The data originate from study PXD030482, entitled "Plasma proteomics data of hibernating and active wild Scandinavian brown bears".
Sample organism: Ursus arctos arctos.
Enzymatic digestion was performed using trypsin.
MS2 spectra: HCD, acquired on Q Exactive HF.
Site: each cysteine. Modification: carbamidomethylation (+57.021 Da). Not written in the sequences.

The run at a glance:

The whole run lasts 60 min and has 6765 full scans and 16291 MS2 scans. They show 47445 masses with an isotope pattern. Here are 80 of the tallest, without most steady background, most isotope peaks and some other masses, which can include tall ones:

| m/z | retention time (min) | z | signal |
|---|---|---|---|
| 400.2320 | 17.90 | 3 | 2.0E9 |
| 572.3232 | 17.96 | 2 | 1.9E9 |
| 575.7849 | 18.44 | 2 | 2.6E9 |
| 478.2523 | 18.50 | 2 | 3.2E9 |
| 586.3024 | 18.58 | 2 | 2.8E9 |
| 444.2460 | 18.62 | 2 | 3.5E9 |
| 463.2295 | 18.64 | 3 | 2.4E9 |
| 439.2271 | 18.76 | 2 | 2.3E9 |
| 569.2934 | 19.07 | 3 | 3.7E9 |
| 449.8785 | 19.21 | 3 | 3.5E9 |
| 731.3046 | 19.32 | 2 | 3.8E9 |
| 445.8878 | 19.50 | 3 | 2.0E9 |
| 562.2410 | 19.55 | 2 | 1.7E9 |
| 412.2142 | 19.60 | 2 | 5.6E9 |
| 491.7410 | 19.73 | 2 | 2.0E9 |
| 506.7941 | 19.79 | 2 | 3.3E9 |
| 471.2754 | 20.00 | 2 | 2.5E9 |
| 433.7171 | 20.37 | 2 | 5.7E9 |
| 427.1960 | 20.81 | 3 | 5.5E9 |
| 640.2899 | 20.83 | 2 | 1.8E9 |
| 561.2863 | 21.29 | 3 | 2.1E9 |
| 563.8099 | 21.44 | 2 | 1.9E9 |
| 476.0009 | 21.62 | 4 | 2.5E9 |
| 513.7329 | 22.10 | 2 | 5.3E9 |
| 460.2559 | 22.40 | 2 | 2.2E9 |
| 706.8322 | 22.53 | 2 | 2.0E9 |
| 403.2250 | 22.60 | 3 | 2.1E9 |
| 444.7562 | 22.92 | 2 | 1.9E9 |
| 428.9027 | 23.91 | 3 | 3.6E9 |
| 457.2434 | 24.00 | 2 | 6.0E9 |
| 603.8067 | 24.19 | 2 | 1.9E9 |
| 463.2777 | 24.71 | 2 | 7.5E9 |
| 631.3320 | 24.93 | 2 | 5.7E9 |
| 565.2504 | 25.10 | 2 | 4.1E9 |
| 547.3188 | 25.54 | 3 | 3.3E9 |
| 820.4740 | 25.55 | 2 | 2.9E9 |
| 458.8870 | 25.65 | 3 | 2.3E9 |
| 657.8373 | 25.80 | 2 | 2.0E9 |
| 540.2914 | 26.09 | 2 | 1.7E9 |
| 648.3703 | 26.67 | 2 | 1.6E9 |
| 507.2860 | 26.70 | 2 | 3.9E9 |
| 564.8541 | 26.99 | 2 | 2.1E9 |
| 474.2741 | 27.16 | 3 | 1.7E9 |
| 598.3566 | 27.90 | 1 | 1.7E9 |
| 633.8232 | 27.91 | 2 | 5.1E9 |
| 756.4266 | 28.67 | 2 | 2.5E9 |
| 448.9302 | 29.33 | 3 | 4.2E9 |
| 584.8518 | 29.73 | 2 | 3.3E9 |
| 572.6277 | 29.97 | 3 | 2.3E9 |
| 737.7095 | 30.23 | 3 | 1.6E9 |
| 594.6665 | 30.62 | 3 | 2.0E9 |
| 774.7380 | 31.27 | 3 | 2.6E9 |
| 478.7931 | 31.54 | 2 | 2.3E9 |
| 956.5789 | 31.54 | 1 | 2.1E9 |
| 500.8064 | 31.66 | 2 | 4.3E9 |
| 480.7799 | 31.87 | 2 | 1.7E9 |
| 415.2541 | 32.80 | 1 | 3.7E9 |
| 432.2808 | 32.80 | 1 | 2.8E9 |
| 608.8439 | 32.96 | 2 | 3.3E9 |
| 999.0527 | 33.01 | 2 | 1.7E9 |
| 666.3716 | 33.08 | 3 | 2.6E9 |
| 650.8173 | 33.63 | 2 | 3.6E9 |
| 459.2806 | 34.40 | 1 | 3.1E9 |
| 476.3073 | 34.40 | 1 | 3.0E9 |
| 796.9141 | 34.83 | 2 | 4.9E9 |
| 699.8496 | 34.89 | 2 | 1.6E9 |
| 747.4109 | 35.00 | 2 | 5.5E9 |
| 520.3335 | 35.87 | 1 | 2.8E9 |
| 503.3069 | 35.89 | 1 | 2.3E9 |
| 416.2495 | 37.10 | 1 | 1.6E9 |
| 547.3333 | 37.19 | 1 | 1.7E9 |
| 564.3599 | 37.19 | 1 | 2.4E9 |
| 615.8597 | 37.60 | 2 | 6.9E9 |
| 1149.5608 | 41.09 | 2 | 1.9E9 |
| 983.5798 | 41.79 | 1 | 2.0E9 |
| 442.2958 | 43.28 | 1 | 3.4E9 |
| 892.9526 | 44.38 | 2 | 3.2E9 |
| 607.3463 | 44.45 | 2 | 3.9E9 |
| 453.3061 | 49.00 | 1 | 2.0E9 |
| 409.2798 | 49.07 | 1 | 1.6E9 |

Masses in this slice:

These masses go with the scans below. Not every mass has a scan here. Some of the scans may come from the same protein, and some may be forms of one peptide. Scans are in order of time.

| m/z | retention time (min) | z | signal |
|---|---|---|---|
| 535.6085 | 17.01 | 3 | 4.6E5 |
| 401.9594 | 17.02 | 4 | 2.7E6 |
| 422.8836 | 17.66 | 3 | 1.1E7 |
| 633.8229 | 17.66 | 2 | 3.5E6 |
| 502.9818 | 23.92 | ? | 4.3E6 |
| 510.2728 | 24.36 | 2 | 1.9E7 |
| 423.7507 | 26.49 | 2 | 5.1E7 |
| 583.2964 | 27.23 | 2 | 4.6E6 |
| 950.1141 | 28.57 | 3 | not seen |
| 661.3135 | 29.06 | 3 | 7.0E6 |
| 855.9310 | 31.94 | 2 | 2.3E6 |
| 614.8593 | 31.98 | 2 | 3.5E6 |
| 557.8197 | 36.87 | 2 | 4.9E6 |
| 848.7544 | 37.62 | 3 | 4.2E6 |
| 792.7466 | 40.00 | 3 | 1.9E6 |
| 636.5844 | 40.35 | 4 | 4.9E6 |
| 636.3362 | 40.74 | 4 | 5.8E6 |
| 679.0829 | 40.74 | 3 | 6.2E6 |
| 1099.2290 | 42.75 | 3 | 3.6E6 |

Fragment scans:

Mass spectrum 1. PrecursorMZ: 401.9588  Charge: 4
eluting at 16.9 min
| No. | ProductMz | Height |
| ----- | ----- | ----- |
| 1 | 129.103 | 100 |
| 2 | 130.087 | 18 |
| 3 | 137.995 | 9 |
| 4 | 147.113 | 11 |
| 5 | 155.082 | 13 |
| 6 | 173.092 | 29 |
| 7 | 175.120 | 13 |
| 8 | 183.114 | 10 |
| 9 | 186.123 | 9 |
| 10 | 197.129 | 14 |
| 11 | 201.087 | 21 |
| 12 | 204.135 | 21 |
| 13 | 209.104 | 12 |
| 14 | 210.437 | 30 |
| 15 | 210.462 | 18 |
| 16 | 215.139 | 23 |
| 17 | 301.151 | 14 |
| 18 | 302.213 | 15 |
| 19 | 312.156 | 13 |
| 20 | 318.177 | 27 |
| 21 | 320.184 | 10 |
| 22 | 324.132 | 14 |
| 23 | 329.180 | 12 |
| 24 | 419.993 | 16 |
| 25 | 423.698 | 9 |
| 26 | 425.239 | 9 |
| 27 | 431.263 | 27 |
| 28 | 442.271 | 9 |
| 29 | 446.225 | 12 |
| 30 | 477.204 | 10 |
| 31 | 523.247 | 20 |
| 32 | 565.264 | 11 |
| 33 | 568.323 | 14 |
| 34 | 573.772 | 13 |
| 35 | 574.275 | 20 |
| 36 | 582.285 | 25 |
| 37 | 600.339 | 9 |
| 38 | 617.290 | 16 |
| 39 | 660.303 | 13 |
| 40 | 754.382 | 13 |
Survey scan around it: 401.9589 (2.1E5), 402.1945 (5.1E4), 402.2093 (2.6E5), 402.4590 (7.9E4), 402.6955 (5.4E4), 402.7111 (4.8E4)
Assigned peaks: y1 = 147.113 | y2 = 204.135 | y3 = 318.177 | y4 = 431.263 | y5 = 568.323 | y6^2 = 320.184 | y7 = 754.382 | y8^2 = 446.225 | y11^2 = 582.285 | b3 = 329.180 | b4 = 442.271 | b6 = 600.339 | y1-18 = 129.103 | y1-17 = 130.087 | y2-18 = 186.123 | y3-17 = 301.151 | y10-17^2 = 523.247 | y11-17^2 = 573.772 | b2-17 = 183.114 | b3-17 = 312.156 | b4-17 = 425.239 | int AE-28 = 173.092 | int IT-18 = 197.129 | int AE = 201.087 | int AH = 209.104 | int IT = 215.139 | int HDA = 324.132
Match: KAEITGNHDAHLNGK
Confidence: very high
Could also be: none

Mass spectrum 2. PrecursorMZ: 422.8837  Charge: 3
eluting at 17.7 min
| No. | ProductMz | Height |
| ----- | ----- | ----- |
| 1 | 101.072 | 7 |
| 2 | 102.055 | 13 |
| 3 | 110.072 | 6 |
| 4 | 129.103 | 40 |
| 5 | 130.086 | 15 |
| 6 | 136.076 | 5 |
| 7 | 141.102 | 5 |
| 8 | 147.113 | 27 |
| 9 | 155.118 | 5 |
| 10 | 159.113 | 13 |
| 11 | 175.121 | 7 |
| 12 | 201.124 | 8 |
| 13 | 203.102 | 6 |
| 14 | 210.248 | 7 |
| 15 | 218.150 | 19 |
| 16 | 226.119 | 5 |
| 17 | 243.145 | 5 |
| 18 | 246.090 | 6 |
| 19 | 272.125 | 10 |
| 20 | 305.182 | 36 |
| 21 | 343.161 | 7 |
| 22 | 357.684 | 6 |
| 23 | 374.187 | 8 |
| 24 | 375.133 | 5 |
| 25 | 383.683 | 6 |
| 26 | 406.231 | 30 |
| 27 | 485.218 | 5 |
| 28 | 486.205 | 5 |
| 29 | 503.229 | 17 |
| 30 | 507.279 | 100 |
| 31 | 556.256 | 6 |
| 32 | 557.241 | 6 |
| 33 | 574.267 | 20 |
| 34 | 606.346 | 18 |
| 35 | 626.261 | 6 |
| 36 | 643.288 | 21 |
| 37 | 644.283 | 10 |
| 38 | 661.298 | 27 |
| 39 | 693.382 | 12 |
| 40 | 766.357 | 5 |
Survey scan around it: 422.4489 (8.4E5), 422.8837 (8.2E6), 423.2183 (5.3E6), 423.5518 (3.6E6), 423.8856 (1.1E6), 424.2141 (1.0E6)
Assigned peaks: y1 = 147.113 | y2 = 218.150 | y3 = 305.182 | y4 = 406.231 | y5 = 507.279 | y6 = 606.346 | y7 = 693.382 | b2 = 243.145 | b3 = 374.187 | b4 = 503.229 | b5 = 574.267 | b6 = 661.298 | y1-18 = 129.103 | y1-17 = 130.086 | y2-17 = 201.124 | b2-17 = 226.119 | b4-18 = 485.218 | b4-17 = 486.205 | b5-18 = 556.256 | b5-17 = 557.241 | b6-18 = 643.288 | int TT = 203.102 | int NM = 246.090 | int NME = 375.133 | E immonium = 102.055
Match: KNMEASVTTSAK
Confidence: very high
Could also be: none

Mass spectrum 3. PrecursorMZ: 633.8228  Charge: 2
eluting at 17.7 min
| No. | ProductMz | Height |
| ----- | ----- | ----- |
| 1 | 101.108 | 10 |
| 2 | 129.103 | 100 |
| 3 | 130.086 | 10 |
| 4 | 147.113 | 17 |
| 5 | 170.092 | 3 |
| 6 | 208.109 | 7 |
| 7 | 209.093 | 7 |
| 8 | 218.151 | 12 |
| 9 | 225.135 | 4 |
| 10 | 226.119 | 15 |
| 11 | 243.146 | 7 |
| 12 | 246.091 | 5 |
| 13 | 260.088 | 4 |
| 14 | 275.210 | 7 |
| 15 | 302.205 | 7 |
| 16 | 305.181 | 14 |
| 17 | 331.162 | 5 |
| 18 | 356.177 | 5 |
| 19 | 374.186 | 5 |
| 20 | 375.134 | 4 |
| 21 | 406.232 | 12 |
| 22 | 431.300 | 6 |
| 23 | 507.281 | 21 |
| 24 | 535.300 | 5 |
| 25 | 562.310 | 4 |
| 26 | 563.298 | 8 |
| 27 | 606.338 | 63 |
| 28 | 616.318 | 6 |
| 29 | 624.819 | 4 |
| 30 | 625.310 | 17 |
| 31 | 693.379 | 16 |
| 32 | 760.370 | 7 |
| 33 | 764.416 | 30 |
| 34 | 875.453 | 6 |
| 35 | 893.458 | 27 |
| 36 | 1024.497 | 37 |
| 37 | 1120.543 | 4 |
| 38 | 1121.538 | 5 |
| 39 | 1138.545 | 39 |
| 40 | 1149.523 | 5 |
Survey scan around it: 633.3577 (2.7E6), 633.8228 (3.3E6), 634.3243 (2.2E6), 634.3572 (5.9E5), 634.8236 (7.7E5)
Same neutral mass as scan 2, at another charge and at about the same time. Shared peaks include that scan's b2, b3, y1, y2, y3, y4, y5 and y7.
Assigned peaks: y1 = 147.113 | y2 = 218.151 | y3 = 305.181 | y4 = 406.232 | y5 = 507.281 | y7 = 693.379 | y8 = 764.416 | y9 = 893.458 | y10 = 1024.497 | y11 = 1138.545 | b2 = 243.146 | b3 = 374.186 | b7 = 760.370 | b11 = 1120.543 | y1-18 = 129.103 | y1-17 = 130.086 | y9-18 = 875.453 | b2-18 = 225.135 | b2-17 = 226.119 | b3-18 = 356.177 | a1 = 101.108 | prec-18^2 = 624.819 | prec-17^2 = 625.310 | int NM = 246.091 | int NME = 375.134 | b11 M+1 = 1121.538
Match: KNMEASVTTSAK
Confidence: very high
Could also be: none

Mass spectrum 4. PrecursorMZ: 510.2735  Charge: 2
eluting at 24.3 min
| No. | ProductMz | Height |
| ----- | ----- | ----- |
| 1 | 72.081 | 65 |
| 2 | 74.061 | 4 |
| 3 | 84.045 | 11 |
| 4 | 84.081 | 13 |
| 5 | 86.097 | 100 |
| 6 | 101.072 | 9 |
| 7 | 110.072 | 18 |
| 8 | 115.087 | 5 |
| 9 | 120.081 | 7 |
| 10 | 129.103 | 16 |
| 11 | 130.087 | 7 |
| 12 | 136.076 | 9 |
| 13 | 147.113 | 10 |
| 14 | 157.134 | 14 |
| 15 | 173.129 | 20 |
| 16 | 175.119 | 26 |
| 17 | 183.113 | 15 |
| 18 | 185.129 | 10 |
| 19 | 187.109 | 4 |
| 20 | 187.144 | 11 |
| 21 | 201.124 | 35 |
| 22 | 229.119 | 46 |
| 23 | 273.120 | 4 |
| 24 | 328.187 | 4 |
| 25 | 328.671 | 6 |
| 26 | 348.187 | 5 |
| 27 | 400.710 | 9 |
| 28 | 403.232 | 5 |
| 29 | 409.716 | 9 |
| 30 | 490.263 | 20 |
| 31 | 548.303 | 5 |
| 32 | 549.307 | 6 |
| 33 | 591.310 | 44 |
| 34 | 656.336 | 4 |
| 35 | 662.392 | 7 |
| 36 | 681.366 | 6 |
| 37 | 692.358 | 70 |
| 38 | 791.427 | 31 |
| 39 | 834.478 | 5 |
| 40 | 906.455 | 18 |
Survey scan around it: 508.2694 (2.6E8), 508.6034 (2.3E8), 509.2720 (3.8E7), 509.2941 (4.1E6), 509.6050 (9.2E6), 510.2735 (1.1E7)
Assigned peaks: y1 = 175.119 | y3 = 403.232 | y4 = 490.263 | y5 = 591.310 | y6 = 692.358 | y7 = 791.427 | y8 = 906.455 | b2 = 229.119 | b3 = 328.187 | y2-17 = 273.120 | a2 = 201.124 | V immonium = 72.081 | T immonium = 74.061 | L/I immonium = 86.097
Match: LDVTTSIDR
Confidence: very high
Could also be: none

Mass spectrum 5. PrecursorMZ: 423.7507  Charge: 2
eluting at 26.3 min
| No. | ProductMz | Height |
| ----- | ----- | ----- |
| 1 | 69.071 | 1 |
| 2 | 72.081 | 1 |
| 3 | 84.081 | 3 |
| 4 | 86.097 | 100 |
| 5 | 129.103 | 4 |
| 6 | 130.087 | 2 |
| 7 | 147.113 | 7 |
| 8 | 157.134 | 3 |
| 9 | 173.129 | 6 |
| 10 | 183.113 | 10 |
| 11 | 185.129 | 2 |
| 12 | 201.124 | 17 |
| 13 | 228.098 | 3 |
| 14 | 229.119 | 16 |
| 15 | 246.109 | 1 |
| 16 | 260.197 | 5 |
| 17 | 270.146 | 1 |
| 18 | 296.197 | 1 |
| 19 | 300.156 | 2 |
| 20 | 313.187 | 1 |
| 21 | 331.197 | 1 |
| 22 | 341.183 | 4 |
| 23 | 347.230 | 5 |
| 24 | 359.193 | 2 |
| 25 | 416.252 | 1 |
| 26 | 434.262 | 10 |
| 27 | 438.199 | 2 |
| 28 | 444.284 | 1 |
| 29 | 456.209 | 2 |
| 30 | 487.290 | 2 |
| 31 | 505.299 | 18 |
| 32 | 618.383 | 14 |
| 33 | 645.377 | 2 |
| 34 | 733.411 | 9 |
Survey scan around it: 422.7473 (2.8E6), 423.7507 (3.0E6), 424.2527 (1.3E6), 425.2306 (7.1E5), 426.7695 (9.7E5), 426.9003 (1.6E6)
Assigned peaks: y1 = 147.113 | y2 = 260.197 | y3 = 347.230 | y4 = 434.262 | y5 = 505.299 | y6 = 618.383 | y7 = 733.411 | b2 = 229.119 | y1-18 = 129.103 | y1-17 = 130.087 | y4-18 = 416.252 | y5-18 = 487.290 | a2 = 201.124 | int IA-28 = 157.134 | int IA = 185.129 | int ASS-18 = 228.098 | int ASS = 246.109 | int DIA = 300.156 | int IASS = 359.193 | K-17 immonium = 84.081 | L/I immonium = 86.097
Match: LDIASSLK
Confidence: very high
Could also be: none

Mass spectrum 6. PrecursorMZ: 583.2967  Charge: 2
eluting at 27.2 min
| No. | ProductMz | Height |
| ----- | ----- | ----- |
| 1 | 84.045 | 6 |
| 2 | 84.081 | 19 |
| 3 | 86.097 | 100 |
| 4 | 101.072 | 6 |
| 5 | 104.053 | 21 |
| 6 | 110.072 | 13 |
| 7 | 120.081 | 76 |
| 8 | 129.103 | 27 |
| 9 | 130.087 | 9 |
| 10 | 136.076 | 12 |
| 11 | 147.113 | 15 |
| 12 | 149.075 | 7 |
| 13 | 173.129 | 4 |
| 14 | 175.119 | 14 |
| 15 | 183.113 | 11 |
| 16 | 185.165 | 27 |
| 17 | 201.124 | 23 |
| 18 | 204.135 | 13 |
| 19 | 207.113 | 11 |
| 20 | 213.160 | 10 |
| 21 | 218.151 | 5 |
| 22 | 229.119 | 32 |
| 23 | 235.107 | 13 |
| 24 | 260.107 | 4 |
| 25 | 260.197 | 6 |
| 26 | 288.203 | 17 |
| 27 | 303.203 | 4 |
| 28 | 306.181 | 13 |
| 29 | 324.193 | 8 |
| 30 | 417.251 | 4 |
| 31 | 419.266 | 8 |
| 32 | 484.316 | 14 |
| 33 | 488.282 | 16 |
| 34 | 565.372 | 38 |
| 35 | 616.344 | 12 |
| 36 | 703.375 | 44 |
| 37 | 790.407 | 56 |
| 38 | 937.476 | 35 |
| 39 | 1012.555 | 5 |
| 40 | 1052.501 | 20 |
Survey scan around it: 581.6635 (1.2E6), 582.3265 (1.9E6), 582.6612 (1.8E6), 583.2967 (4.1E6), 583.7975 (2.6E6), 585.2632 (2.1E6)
Assigned peaks: y1 = 175.119 | y2 = 288.203 | y3 = 417.251 | y4 = 488.282 | y5 = 616.344 | y6 = 703.375 | y7 = 790.407 | y8 = 937.476 | y9 = 1052.501 | b2 = 229.119 | a2 = 201.124 | int FS-28 = 207.113 | int FS = 235.107 | E-18 immonium = 84.045 | L/I immonium = 86.097 | Q immonium = 101.072 | F immonium = 120.081
Match: LDFSSQAELR
Confidence: very high
Could also be: none

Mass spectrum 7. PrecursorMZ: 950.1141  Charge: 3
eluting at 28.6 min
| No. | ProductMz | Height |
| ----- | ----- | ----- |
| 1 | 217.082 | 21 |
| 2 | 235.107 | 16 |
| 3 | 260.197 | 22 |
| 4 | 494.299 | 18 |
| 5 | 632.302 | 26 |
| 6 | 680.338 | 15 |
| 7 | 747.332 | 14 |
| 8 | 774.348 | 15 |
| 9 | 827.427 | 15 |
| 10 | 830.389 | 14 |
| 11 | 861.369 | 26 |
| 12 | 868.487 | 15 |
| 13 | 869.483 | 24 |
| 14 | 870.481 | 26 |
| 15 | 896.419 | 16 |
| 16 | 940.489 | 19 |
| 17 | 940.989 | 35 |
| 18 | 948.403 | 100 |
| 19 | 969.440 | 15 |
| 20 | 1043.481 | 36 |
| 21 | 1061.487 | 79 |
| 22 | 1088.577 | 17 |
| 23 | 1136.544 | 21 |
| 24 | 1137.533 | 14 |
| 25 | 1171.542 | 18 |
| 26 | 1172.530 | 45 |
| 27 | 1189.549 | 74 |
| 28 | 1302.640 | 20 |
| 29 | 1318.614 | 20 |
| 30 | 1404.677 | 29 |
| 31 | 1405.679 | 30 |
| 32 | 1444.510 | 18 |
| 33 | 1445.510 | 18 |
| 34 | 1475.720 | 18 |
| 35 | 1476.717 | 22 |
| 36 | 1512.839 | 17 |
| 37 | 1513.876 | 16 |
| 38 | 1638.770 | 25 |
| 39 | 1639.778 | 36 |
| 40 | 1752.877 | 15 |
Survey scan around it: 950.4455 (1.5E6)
Assigned peaks: y5 = 632.302 | y6 = 747.332 | y7 = 861.369 | y8 = 948.403 | y9 = 1061.487 | y10 = 1189.549 | y11 = 1302.640 | b2 = 217.082 | b6 = 680.338 | b8 = 896.419 | b9 = 1043.481 | b11 = 1318.614 | b14^2 = 830.389 | y10-18 = 1171.542 | b10-18 = 1172.530
Match: SEVQVHSEFFQNNIQLSNDQEEAR
Confidence: very high
Could also be: none

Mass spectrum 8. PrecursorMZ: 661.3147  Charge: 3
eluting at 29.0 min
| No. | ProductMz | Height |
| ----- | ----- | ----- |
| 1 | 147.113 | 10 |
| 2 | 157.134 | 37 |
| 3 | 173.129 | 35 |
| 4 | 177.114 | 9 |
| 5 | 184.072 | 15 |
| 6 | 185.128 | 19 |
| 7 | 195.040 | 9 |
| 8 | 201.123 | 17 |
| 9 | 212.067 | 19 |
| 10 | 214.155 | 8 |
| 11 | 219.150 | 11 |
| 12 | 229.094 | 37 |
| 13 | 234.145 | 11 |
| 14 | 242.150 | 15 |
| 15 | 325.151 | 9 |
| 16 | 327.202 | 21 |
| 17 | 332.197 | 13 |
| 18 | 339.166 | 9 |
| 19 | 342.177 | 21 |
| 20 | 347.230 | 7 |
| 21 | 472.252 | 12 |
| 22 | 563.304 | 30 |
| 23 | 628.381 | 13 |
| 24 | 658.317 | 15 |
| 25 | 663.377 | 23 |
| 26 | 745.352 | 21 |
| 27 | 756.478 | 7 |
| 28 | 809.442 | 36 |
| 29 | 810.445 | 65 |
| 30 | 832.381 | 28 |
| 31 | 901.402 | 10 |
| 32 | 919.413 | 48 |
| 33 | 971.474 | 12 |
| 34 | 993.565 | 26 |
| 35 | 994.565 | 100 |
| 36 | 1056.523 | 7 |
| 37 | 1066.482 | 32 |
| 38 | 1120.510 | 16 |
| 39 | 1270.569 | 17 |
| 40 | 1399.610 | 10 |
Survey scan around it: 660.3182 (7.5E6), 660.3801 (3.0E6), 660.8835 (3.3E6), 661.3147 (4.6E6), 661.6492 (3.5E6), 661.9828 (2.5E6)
Assigned peaks: y1 = 147.113 | y2 = 234.145 | y4 = 472.252 | y6 = 658.317 | y7 = 745.352 | y8 = 832.381 | y9 = 919.413 | y10 = 1066.482 | y12 = 1270.569 | y13 = 1399.610 | b2 = 229.094 | b3 = 342.177 | y9-18 = 901.402 | b2-17 = 212.067 | b3-17 = 325.151
Match: NNLQLEGFFSSSGEHTSK
Confidence: very high
Could also be: none

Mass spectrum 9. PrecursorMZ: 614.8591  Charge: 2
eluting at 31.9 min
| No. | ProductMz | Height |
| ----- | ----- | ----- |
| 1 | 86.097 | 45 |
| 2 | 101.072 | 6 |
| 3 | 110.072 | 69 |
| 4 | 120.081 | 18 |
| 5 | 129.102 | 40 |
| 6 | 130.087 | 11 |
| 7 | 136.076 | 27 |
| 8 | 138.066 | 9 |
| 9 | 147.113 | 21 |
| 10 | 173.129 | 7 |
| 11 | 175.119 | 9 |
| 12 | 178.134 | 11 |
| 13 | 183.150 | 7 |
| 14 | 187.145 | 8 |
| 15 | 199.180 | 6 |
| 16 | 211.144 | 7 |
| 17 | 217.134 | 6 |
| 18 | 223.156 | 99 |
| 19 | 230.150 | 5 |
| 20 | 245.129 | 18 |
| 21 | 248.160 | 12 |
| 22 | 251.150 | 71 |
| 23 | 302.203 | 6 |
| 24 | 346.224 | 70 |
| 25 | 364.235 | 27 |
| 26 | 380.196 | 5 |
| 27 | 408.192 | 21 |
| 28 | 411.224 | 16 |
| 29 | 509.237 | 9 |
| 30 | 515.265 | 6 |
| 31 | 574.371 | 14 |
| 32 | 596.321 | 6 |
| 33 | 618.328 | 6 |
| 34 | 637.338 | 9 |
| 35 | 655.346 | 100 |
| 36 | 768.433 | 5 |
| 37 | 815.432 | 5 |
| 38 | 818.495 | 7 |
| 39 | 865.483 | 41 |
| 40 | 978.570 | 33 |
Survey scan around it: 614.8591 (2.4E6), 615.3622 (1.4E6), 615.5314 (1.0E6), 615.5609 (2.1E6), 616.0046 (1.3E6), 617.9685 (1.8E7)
Assigned peaks: y1 = 147.113 | y2 = 248.160 | y3 = 411.224 | y5 = 655.346 | y6 = 768.433 | y7 = 865.483 | y8 = 978.570 | b2 = 251.150 | b3 = 364.235 | b5 = 574.371 | b7 = 818.495 | y1-18 = 129.102 | y1-17 = 130.087 | y2-18 = 230.150 | y5-18 = 637.338 | b3-18 = 346.224 | a2 = 223.156 | int IP-28 = 183.150 | int IP = 211.144 | int PF-28 = 217.134 | int PF = 245.129 | int PFY = 408.192 | int PFYT = 509.237 | int PIPFY = 618.328 | L/I immonium = 86.097 | H immonium = 110.072 | F immonium = 120.081 | Y immonium = 136.076
Match: HIIPIPFYTK
Confidence: very high
Could also be: none

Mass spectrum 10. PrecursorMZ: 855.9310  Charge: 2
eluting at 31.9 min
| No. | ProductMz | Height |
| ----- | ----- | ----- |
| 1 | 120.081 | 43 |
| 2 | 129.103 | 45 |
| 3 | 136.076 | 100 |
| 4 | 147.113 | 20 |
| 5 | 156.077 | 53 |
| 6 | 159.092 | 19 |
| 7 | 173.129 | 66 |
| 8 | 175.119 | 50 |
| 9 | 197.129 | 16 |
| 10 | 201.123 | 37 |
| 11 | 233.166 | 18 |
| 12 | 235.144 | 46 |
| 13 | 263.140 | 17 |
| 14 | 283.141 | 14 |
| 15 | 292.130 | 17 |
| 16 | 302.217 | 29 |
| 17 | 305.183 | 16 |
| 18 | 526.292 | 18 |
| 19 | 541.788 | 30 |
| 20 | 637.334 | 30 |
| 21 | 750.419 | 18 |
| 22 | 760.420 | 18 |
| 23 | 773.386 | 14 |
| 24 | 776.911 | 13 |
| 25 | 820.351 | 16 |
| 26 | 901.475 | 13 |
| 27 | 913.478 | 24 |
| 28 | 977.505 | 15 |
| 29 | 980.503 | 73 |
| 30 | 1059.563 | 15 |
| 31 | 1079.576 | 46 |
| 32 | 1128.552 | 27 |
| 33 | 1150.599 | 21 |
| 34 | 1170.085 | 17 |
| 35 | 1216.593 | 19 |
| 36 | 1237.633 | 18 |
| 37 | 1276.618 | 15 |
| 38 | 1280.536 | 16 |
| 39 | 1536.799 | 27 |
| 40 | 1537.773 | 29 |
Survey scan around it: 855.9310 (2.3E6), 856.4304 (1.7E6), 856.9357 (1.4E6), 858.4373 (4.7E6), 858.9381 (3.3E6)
Assigned peaks: y1 = 147.113 | y3 = 305.183 | y7 = 760.420 | y9 = 980.503 | y10 = 1079.576 | y11 = 1150.599 | y12 = 1237.633 | b2 = 201.123 | y1-18 = 129.103 | a2 = 173.129 | Y immonium = 136.076
Match: SISADSAVGYLNEVASK
Confidence: very high
Could also be: none

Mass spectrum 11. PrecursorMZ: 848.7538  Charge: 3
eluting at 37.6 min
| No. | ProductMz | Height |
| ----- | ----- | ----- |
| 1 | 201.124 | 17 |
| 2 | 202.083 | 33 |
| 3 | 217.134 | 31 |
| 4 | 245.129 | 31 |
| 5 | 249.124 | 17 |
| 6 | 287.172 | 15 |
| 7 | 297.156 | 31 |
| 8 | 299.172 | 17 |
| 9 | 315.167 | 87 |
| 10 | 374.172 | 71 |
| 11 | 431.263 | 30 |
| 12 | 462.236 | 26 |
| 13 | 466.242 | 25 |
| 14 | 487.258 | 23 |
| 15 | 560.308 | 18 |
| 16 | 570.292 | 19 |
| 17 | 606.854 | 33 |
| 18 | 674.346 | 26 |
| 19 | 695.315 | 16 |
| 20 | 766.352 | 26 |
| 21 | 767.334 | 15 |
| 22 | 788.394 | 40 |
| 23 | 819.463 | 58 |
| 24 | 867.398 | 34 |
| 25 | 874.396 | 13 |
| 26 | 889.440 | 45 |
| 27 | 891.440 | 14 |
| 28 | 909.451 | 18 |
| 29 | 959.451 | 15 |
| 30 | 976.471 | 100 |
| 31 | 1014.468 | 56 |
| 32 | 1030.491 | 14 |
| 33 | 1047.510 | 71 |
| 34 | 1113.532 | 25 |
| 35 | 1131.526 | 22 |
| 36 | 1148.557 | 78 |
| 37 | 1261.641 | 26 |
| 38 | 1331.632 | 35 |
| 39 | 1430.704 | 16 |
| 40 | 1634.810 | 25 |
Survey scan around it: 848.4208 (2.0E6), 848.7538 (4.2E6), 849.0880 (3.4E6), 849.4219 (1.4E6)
Assigned peaks: y4 = 431.263 | y5 = 560.308 | y6 = 674.346 | y7 = 788.394 | y8 = 889.440 | y9 = 976.471 | y10 = 1047.510 | y11 = 1148.557 | y12 = 1261.641 | y15 = 1634.810 | b2 = 202.083 | b3 = 315.167 | b4 = 462.236 | b8 = 909.451 | y9-17 = 959.451 | y10-17 = 1030.491 | y11-17 = 1131.526 | b3-18 = 297.156 | b8-18 = 891.440 | a3 = 287.172 | int SL = 201.124 | int PF-28 = 217.134 | int PF = 245.129 | int FT = 249.124 | int PFE = 374.172 | int PFEI = 487.258
Match: NSLFFTAQPFEITASTNNEGNLK picked at isotope +1
Confidence: very high
Could also be: none

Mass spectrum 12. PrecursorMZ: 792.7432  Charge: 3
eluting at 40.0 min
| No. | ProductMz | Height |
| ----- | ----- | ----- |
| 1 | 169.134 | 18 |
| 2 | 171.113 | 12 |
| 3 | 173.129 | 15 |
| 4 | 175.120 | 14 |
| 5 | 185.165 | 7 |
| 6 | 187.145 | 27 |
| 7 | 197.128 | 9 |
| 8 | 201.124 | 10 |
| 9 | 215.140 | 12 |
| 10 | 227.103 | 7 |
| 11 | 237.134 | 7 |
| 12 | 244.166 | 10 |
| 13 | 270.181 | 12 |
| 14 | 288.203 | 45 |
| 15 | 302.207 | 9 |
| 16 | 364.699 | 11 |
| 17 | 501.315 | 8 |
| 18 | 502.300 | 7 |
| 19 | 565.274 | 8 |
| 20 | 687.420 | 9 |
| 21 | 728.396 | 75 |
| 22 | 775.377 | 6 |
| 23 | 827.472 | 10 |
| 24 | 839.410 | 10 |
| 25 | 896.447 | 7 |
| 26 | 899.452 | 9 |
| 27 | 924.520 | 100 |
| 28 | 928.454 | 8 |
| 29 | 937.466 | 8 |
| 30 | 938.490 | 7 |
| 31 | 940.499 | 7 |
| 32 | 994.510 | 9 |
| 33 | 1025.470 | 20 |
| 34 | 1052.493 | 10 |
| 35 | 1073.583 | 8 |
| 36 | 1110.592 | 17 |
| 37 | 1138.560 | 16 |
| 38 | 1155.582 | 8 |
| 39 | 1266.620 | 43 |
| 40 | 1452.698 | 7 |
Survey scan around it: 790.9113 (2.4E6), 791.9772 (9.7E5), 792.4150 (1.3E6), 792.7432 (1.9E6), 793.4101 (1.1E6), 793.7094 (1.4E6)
Assigned peaks: y1 = 175.120 | y2 = 288.203 | y4 = 502.300 | y6 = 728.396 | y6^2 = 364.699 | y7 = 827.472 | y8 = 924.520 | y9 = 1110.592 | b2 = 215.140 | b7 = 839.410 | b9 = 1025.470 | b10 = 1138.560 | b11 = 1266.620 | b12 = 1452.698 | b13^2 = 775.377 | b2-18 = 197.128 | a2 = 187.145 | int PE = 227.103
Match: TIDQMLHGELQWPVPEVDLR
Confidence: very high
Could also be: none

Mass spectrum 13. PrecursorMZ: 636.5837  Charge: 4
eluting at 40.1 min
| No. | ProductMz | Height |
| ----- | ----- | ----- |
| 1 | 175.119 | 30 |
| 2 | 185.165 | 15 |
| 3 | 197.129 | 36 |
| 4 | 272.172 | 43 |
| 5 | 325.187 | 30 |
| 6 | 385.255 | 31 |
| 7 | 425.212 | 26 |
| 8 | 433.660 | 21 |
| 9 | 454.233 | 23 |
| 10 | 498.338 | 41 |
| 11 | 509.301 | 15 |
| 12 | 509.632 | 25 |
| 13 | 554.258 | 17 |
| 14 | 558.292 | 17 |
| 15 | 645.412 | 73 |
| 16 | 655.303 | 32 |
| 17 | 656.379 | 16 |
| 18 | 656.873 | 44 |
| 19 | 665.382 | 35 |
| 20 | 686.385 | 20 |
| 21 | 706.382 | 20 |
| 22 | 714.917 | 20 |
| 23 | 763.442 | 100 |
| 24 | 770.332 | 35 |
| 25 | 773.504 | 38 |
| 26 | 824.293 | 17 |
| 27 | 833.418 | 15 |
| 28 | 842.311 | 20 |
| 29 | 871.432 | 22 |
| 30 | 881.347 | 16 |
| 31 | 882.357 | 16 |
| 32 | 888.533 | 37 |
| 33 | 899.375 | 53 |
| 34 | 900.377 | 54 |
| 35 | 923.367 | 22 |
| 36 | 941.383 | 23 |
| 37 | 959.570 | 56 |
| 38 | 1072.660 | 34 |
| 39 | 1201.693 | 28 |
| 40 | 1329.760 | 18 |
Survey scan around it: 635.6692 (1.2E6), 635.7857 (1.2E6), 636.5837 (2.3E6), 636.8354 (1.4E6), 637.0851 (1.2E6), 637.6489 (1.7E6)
Assigned peaks: y1 = 175.119 | y2 = 272.172 | y3 = 385.255 | y4 = 498.338 | y5 = 645.412 | y6 = 773.504 | y7 = 888.533 | y8 = 959.570 | y9 = 1072.660 | y10 = 1201.693 | y11 = 1329.760 | y11^2 = 665.382 | y12^2 = 714.917 | y13^2 = 763.442 | y13^3 = 509.301 | y11-18^2 = 656.379 | y11-17^2 = 656.873 | b8-18 = 900.377 | int VP = 197.129 | int PVQ = 325.187 | int PVQE = 454.233 | y13^3 M+1 = 509.632
Match: NPN[Deamidated]GYHFSVPVQELADKFIIPR picked at isotope +1
Confidence: moderate
Could also be: N[Deamidated]PNGYHFSVPVQELADKFIIPR picked at isotope +1 [very low]

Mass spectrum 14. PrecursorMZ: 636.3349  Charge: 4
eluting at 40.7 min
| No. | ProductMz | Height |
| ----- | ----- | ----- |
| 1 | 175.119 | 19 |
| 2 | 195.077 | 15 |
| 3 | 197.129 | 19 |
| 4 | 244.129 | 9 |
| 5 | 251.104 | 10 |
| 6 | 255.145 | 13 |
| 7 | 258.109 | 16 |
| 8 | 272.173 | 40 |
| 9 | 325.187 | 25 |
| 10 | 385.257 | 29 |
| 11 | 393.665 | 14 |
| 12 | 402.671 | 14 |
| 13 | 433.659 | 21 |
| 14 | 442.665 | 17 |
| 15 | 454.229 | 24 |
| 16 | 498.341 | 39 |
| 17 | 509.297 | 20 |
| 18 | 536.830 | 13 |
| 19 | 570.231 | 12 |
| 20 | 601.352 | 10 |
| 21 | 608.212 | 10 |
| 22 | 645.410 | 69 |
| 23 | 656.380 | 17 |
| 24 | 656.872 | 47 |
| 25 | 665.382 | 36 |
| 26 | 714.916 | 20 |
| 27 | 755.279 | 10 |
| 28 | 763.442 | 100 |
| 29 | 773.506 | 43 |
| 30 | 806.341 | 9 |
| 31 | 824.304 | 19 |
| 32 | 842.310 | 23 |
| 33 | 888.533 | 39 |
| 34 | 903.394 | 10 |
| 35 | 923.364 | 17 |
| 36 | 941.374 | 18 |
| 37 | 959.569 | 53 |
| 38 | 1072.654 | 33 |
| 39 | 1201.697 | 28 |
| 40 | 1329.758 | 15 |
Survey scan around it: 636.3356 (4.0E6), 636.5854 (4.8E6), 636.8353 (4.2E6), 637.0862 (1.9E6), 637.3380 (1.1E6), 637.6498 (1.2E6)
Assigned peaks: y1 = 175.119 | y2 = 272.173 | y3 = 385.257 | y4 = 498.341 | y5 = 645.410 | y6 = 773.506 | y7 = 888.533 | y8 = 959.569 | y9 = 1072.654 | y9^2 = 536.830 | y10 = 1201.697 | y10^2 = 601.352 | y11 = 1329.758 | y11^2 = 665.382 | y12^2 = 714.916 | y13^2 = 763.442 | y13^3 = 509.297 | y2-17 = 255.145 | y11-18^2 = 656.380 | y11-17^2 = 656.872 | b2-17 = 195.077 | int VP = 197.129 | int DK = 244.129 | int QE = 258.109 | int PVQ = 325.187 | int PVQE = 454.229 | int PN[Deamidated]GYH = 570.231
Match: NPN[Deamidated]GYHFSVPVQELADKFIIPR
Confidence: high
Could also be: none

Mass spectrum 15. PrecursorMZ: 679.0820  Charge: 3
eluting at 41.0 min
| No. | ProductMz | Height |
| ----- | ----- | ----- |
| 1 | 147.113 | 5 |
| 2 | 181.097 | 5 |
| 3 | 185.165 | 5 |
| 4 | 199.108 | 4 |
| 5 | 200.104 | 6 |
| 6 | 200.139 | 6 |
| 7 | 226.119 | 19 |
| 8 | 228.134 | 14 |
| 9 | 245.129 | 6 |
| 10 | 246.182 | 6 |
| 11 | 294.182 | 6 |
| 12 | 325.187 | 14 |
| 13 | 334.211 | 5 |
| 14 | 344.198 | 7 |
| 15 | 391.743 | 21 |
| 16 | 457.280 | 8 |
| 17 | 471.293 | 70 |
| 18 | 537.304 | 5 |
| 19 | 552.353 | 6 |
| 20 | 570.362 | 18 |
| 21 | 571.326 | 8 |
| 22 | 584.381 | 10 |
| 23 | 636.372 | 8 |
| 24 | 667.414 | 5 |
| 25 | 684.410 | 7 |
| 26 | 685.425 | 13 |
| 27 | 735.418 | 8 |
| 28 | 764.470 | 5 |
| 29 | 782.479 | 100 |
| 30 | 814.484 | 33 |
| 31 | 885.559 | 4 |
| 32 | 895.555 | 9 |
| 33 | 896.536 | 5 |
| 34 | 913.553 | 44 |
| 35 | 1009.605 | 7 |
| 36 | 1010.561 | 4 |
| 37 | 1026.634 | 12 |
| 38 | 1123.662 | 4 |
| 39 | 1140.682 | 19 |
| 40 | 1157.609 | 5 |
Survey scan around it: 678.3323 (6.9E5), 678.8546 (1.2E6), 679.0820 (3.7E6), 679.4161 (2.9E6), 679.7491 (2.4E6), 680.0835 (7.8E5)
Assigned peaks: y1 = 147.113 | y2 = 246.182 | y4 = 471.293 | y5 = 584.381 | y6 = 685.425 | y7 = 782.479 | y7^2 = 391.743 | y8 = 895.555 | y9 = 1009.605 | b4 = 457.280 | b5 = 570.362 | b6 = 667.414 | b6^2 = 334.211 | b7 = 814.484 | b8 = 913.553 | b9 = 1026.634 | b10 = 1140.682 | y7-18 = 764.470 | b5-18 = 552.353 | b10-17 = 1123.662 | a8 = 885.559 | int PT-18 = 181.097 | int PT = 199.108 | int LN-28 = 200.139 | int PQ = 226.119 | int LN = 228.134 | int PF = 245.129 | int NIP = 325.187 | int PFV = 344.198 | int PTLPQ = 537.304 | int PFVLN = 571.326 | int PTLPQV = 636.372 | int PFVLNI = 684.410
Match: KLNTLPFVLNIPTLPQVK
Confidence: very high
Could also be: none

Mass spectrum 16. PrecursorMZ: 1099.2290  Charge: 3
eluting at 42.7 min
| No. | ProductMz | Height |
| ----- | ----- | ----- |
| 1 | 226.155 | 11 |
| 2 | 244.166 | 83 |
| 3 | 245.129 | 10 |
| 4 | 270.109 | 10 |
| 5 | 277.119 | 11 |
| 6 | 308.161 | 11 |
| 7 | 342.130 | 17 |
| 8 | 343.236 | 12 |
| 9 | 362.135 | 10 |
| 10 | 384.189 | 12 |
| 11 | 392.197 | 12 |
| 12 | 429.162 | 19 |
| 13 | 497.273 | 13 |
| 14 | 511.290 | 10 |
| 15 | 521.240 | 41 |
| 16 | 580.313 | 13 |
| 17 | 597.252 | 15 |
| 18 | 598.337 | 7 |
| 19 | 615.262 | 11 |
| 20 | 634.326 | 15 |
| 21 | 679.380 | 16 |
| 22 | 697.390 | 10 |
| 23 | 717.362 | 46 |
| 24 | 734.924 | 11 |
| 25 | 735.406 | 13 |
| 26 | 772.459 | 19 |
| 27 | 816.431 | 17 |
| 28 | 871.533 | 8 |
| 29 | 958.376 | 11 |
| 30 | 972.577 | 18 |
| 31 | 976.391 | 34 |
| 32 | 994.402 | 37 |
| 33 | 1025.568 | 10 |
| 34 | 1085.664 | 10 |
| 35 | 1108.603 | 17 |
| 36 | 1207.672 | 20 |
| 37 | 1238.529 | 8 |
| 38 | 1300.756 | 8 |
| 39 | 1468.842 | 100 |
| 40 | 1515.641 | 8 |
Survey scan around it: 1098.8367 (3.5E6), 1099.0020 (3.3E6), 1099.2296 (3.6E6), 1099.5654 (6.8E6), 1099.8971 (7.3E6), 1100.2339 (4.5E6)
Assigned peaks: y2 = 244.166 | y3 = 343.236 | y7 = 772.459 | y8 = 871.533 | y9 = 972.577 | y10 = 1085.664 | y12 = 1300.756 | y14 = 1468.842 | y14^2 = 734.924 | b9 = 994.402 | b11 = 1238.529 | y2-18 = 226.155 | b3-18 = 362.135 | b9-18 = 976.391 | int PF = 245.129 | int FE = 277.119 | int PED = 342.130 | int PASQ = 384.189 | int PFF = 392.197 | int PEDS = 429.162 | int PASQL = 497.273 | int PFFE = 521.240 | int PEDSSV = 615.262 | int PFFEI = 634.326
Match: YSEPEDSSVPFFEITVPASQLTVSQLTVPK
Confidence: high
Could also be: none

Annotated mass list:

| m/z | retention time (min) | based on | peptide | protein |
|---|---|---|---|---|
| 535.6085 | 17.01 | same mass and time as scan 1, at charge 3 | KAEITGNHDAHLNGK | APOB |
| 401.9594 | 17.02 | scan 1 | KAEITGNHDAHLNGK | APOB |
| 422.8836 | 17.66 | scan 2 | KNMEASVTTSAK | APOB |
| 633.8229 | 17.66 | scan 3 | KNMEASVTTSAK | APOB |
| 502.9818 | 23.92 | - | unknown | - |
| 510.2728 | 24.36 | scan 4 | LDVTTSIDR | APOB |
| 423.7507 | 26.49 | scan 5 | LDIASSLK | APOB |
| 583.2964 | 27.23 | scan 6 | LDFSSQAELR | APOB |
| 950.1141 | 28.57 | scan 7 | SEVQVHSEFFQNNIQLSNDQEEAR | APOB |
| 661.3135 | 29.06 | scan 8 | NNLQLEGFFSSSGEHTSK | APOB |
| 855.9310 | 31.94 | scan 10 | SISADSAVGYLNEVASK | APOB |
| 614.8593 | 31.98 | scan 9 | HIIPIPFYTK | APOB |
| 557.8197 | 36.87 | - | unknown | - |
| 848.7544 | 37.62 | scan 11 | NSLFFTAQPFEITASTNNEGNLK picked at isotope +1 | APOB |
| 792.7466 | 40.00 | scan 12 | TIDQMLHGELQWPVPEVDLR | APOB |
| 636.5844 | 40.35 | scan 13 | NPN[Deamidated]GYHFSVPVQELADKFIIPR picked at isotope +1 (uncertain) | APOB |
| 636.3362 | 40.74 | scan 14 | NPN[Deamidated]GYHFSVPVQELADKFIIPR | APOB |
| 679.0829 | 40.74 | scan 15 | KLNTLPFVLNIPTLPQVK | APOB |
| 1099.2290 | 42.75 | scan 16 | YSEPEDSSVPFFEITVPASQLTVSQLTVPK | APOB |

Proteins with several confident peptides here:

- Scans 1, 2, 3, 4, 5, 6, 7, 8, 9, 10, 11, 12, 13, 14, 15 and 16: 14 peptides of Apolipoprotein B-100 (APOB, A0A8M1F8I6, Ursus maritimus). These scans cover residues 2669-2688, 2892-2901, 3008-3022, 3029-3051, 3178-3187, 3288-3299, 3438-3455, 3504-3535, 3559-3567, 3582-3603, 3642-3659 and 3669-3715 of its 4441 residues.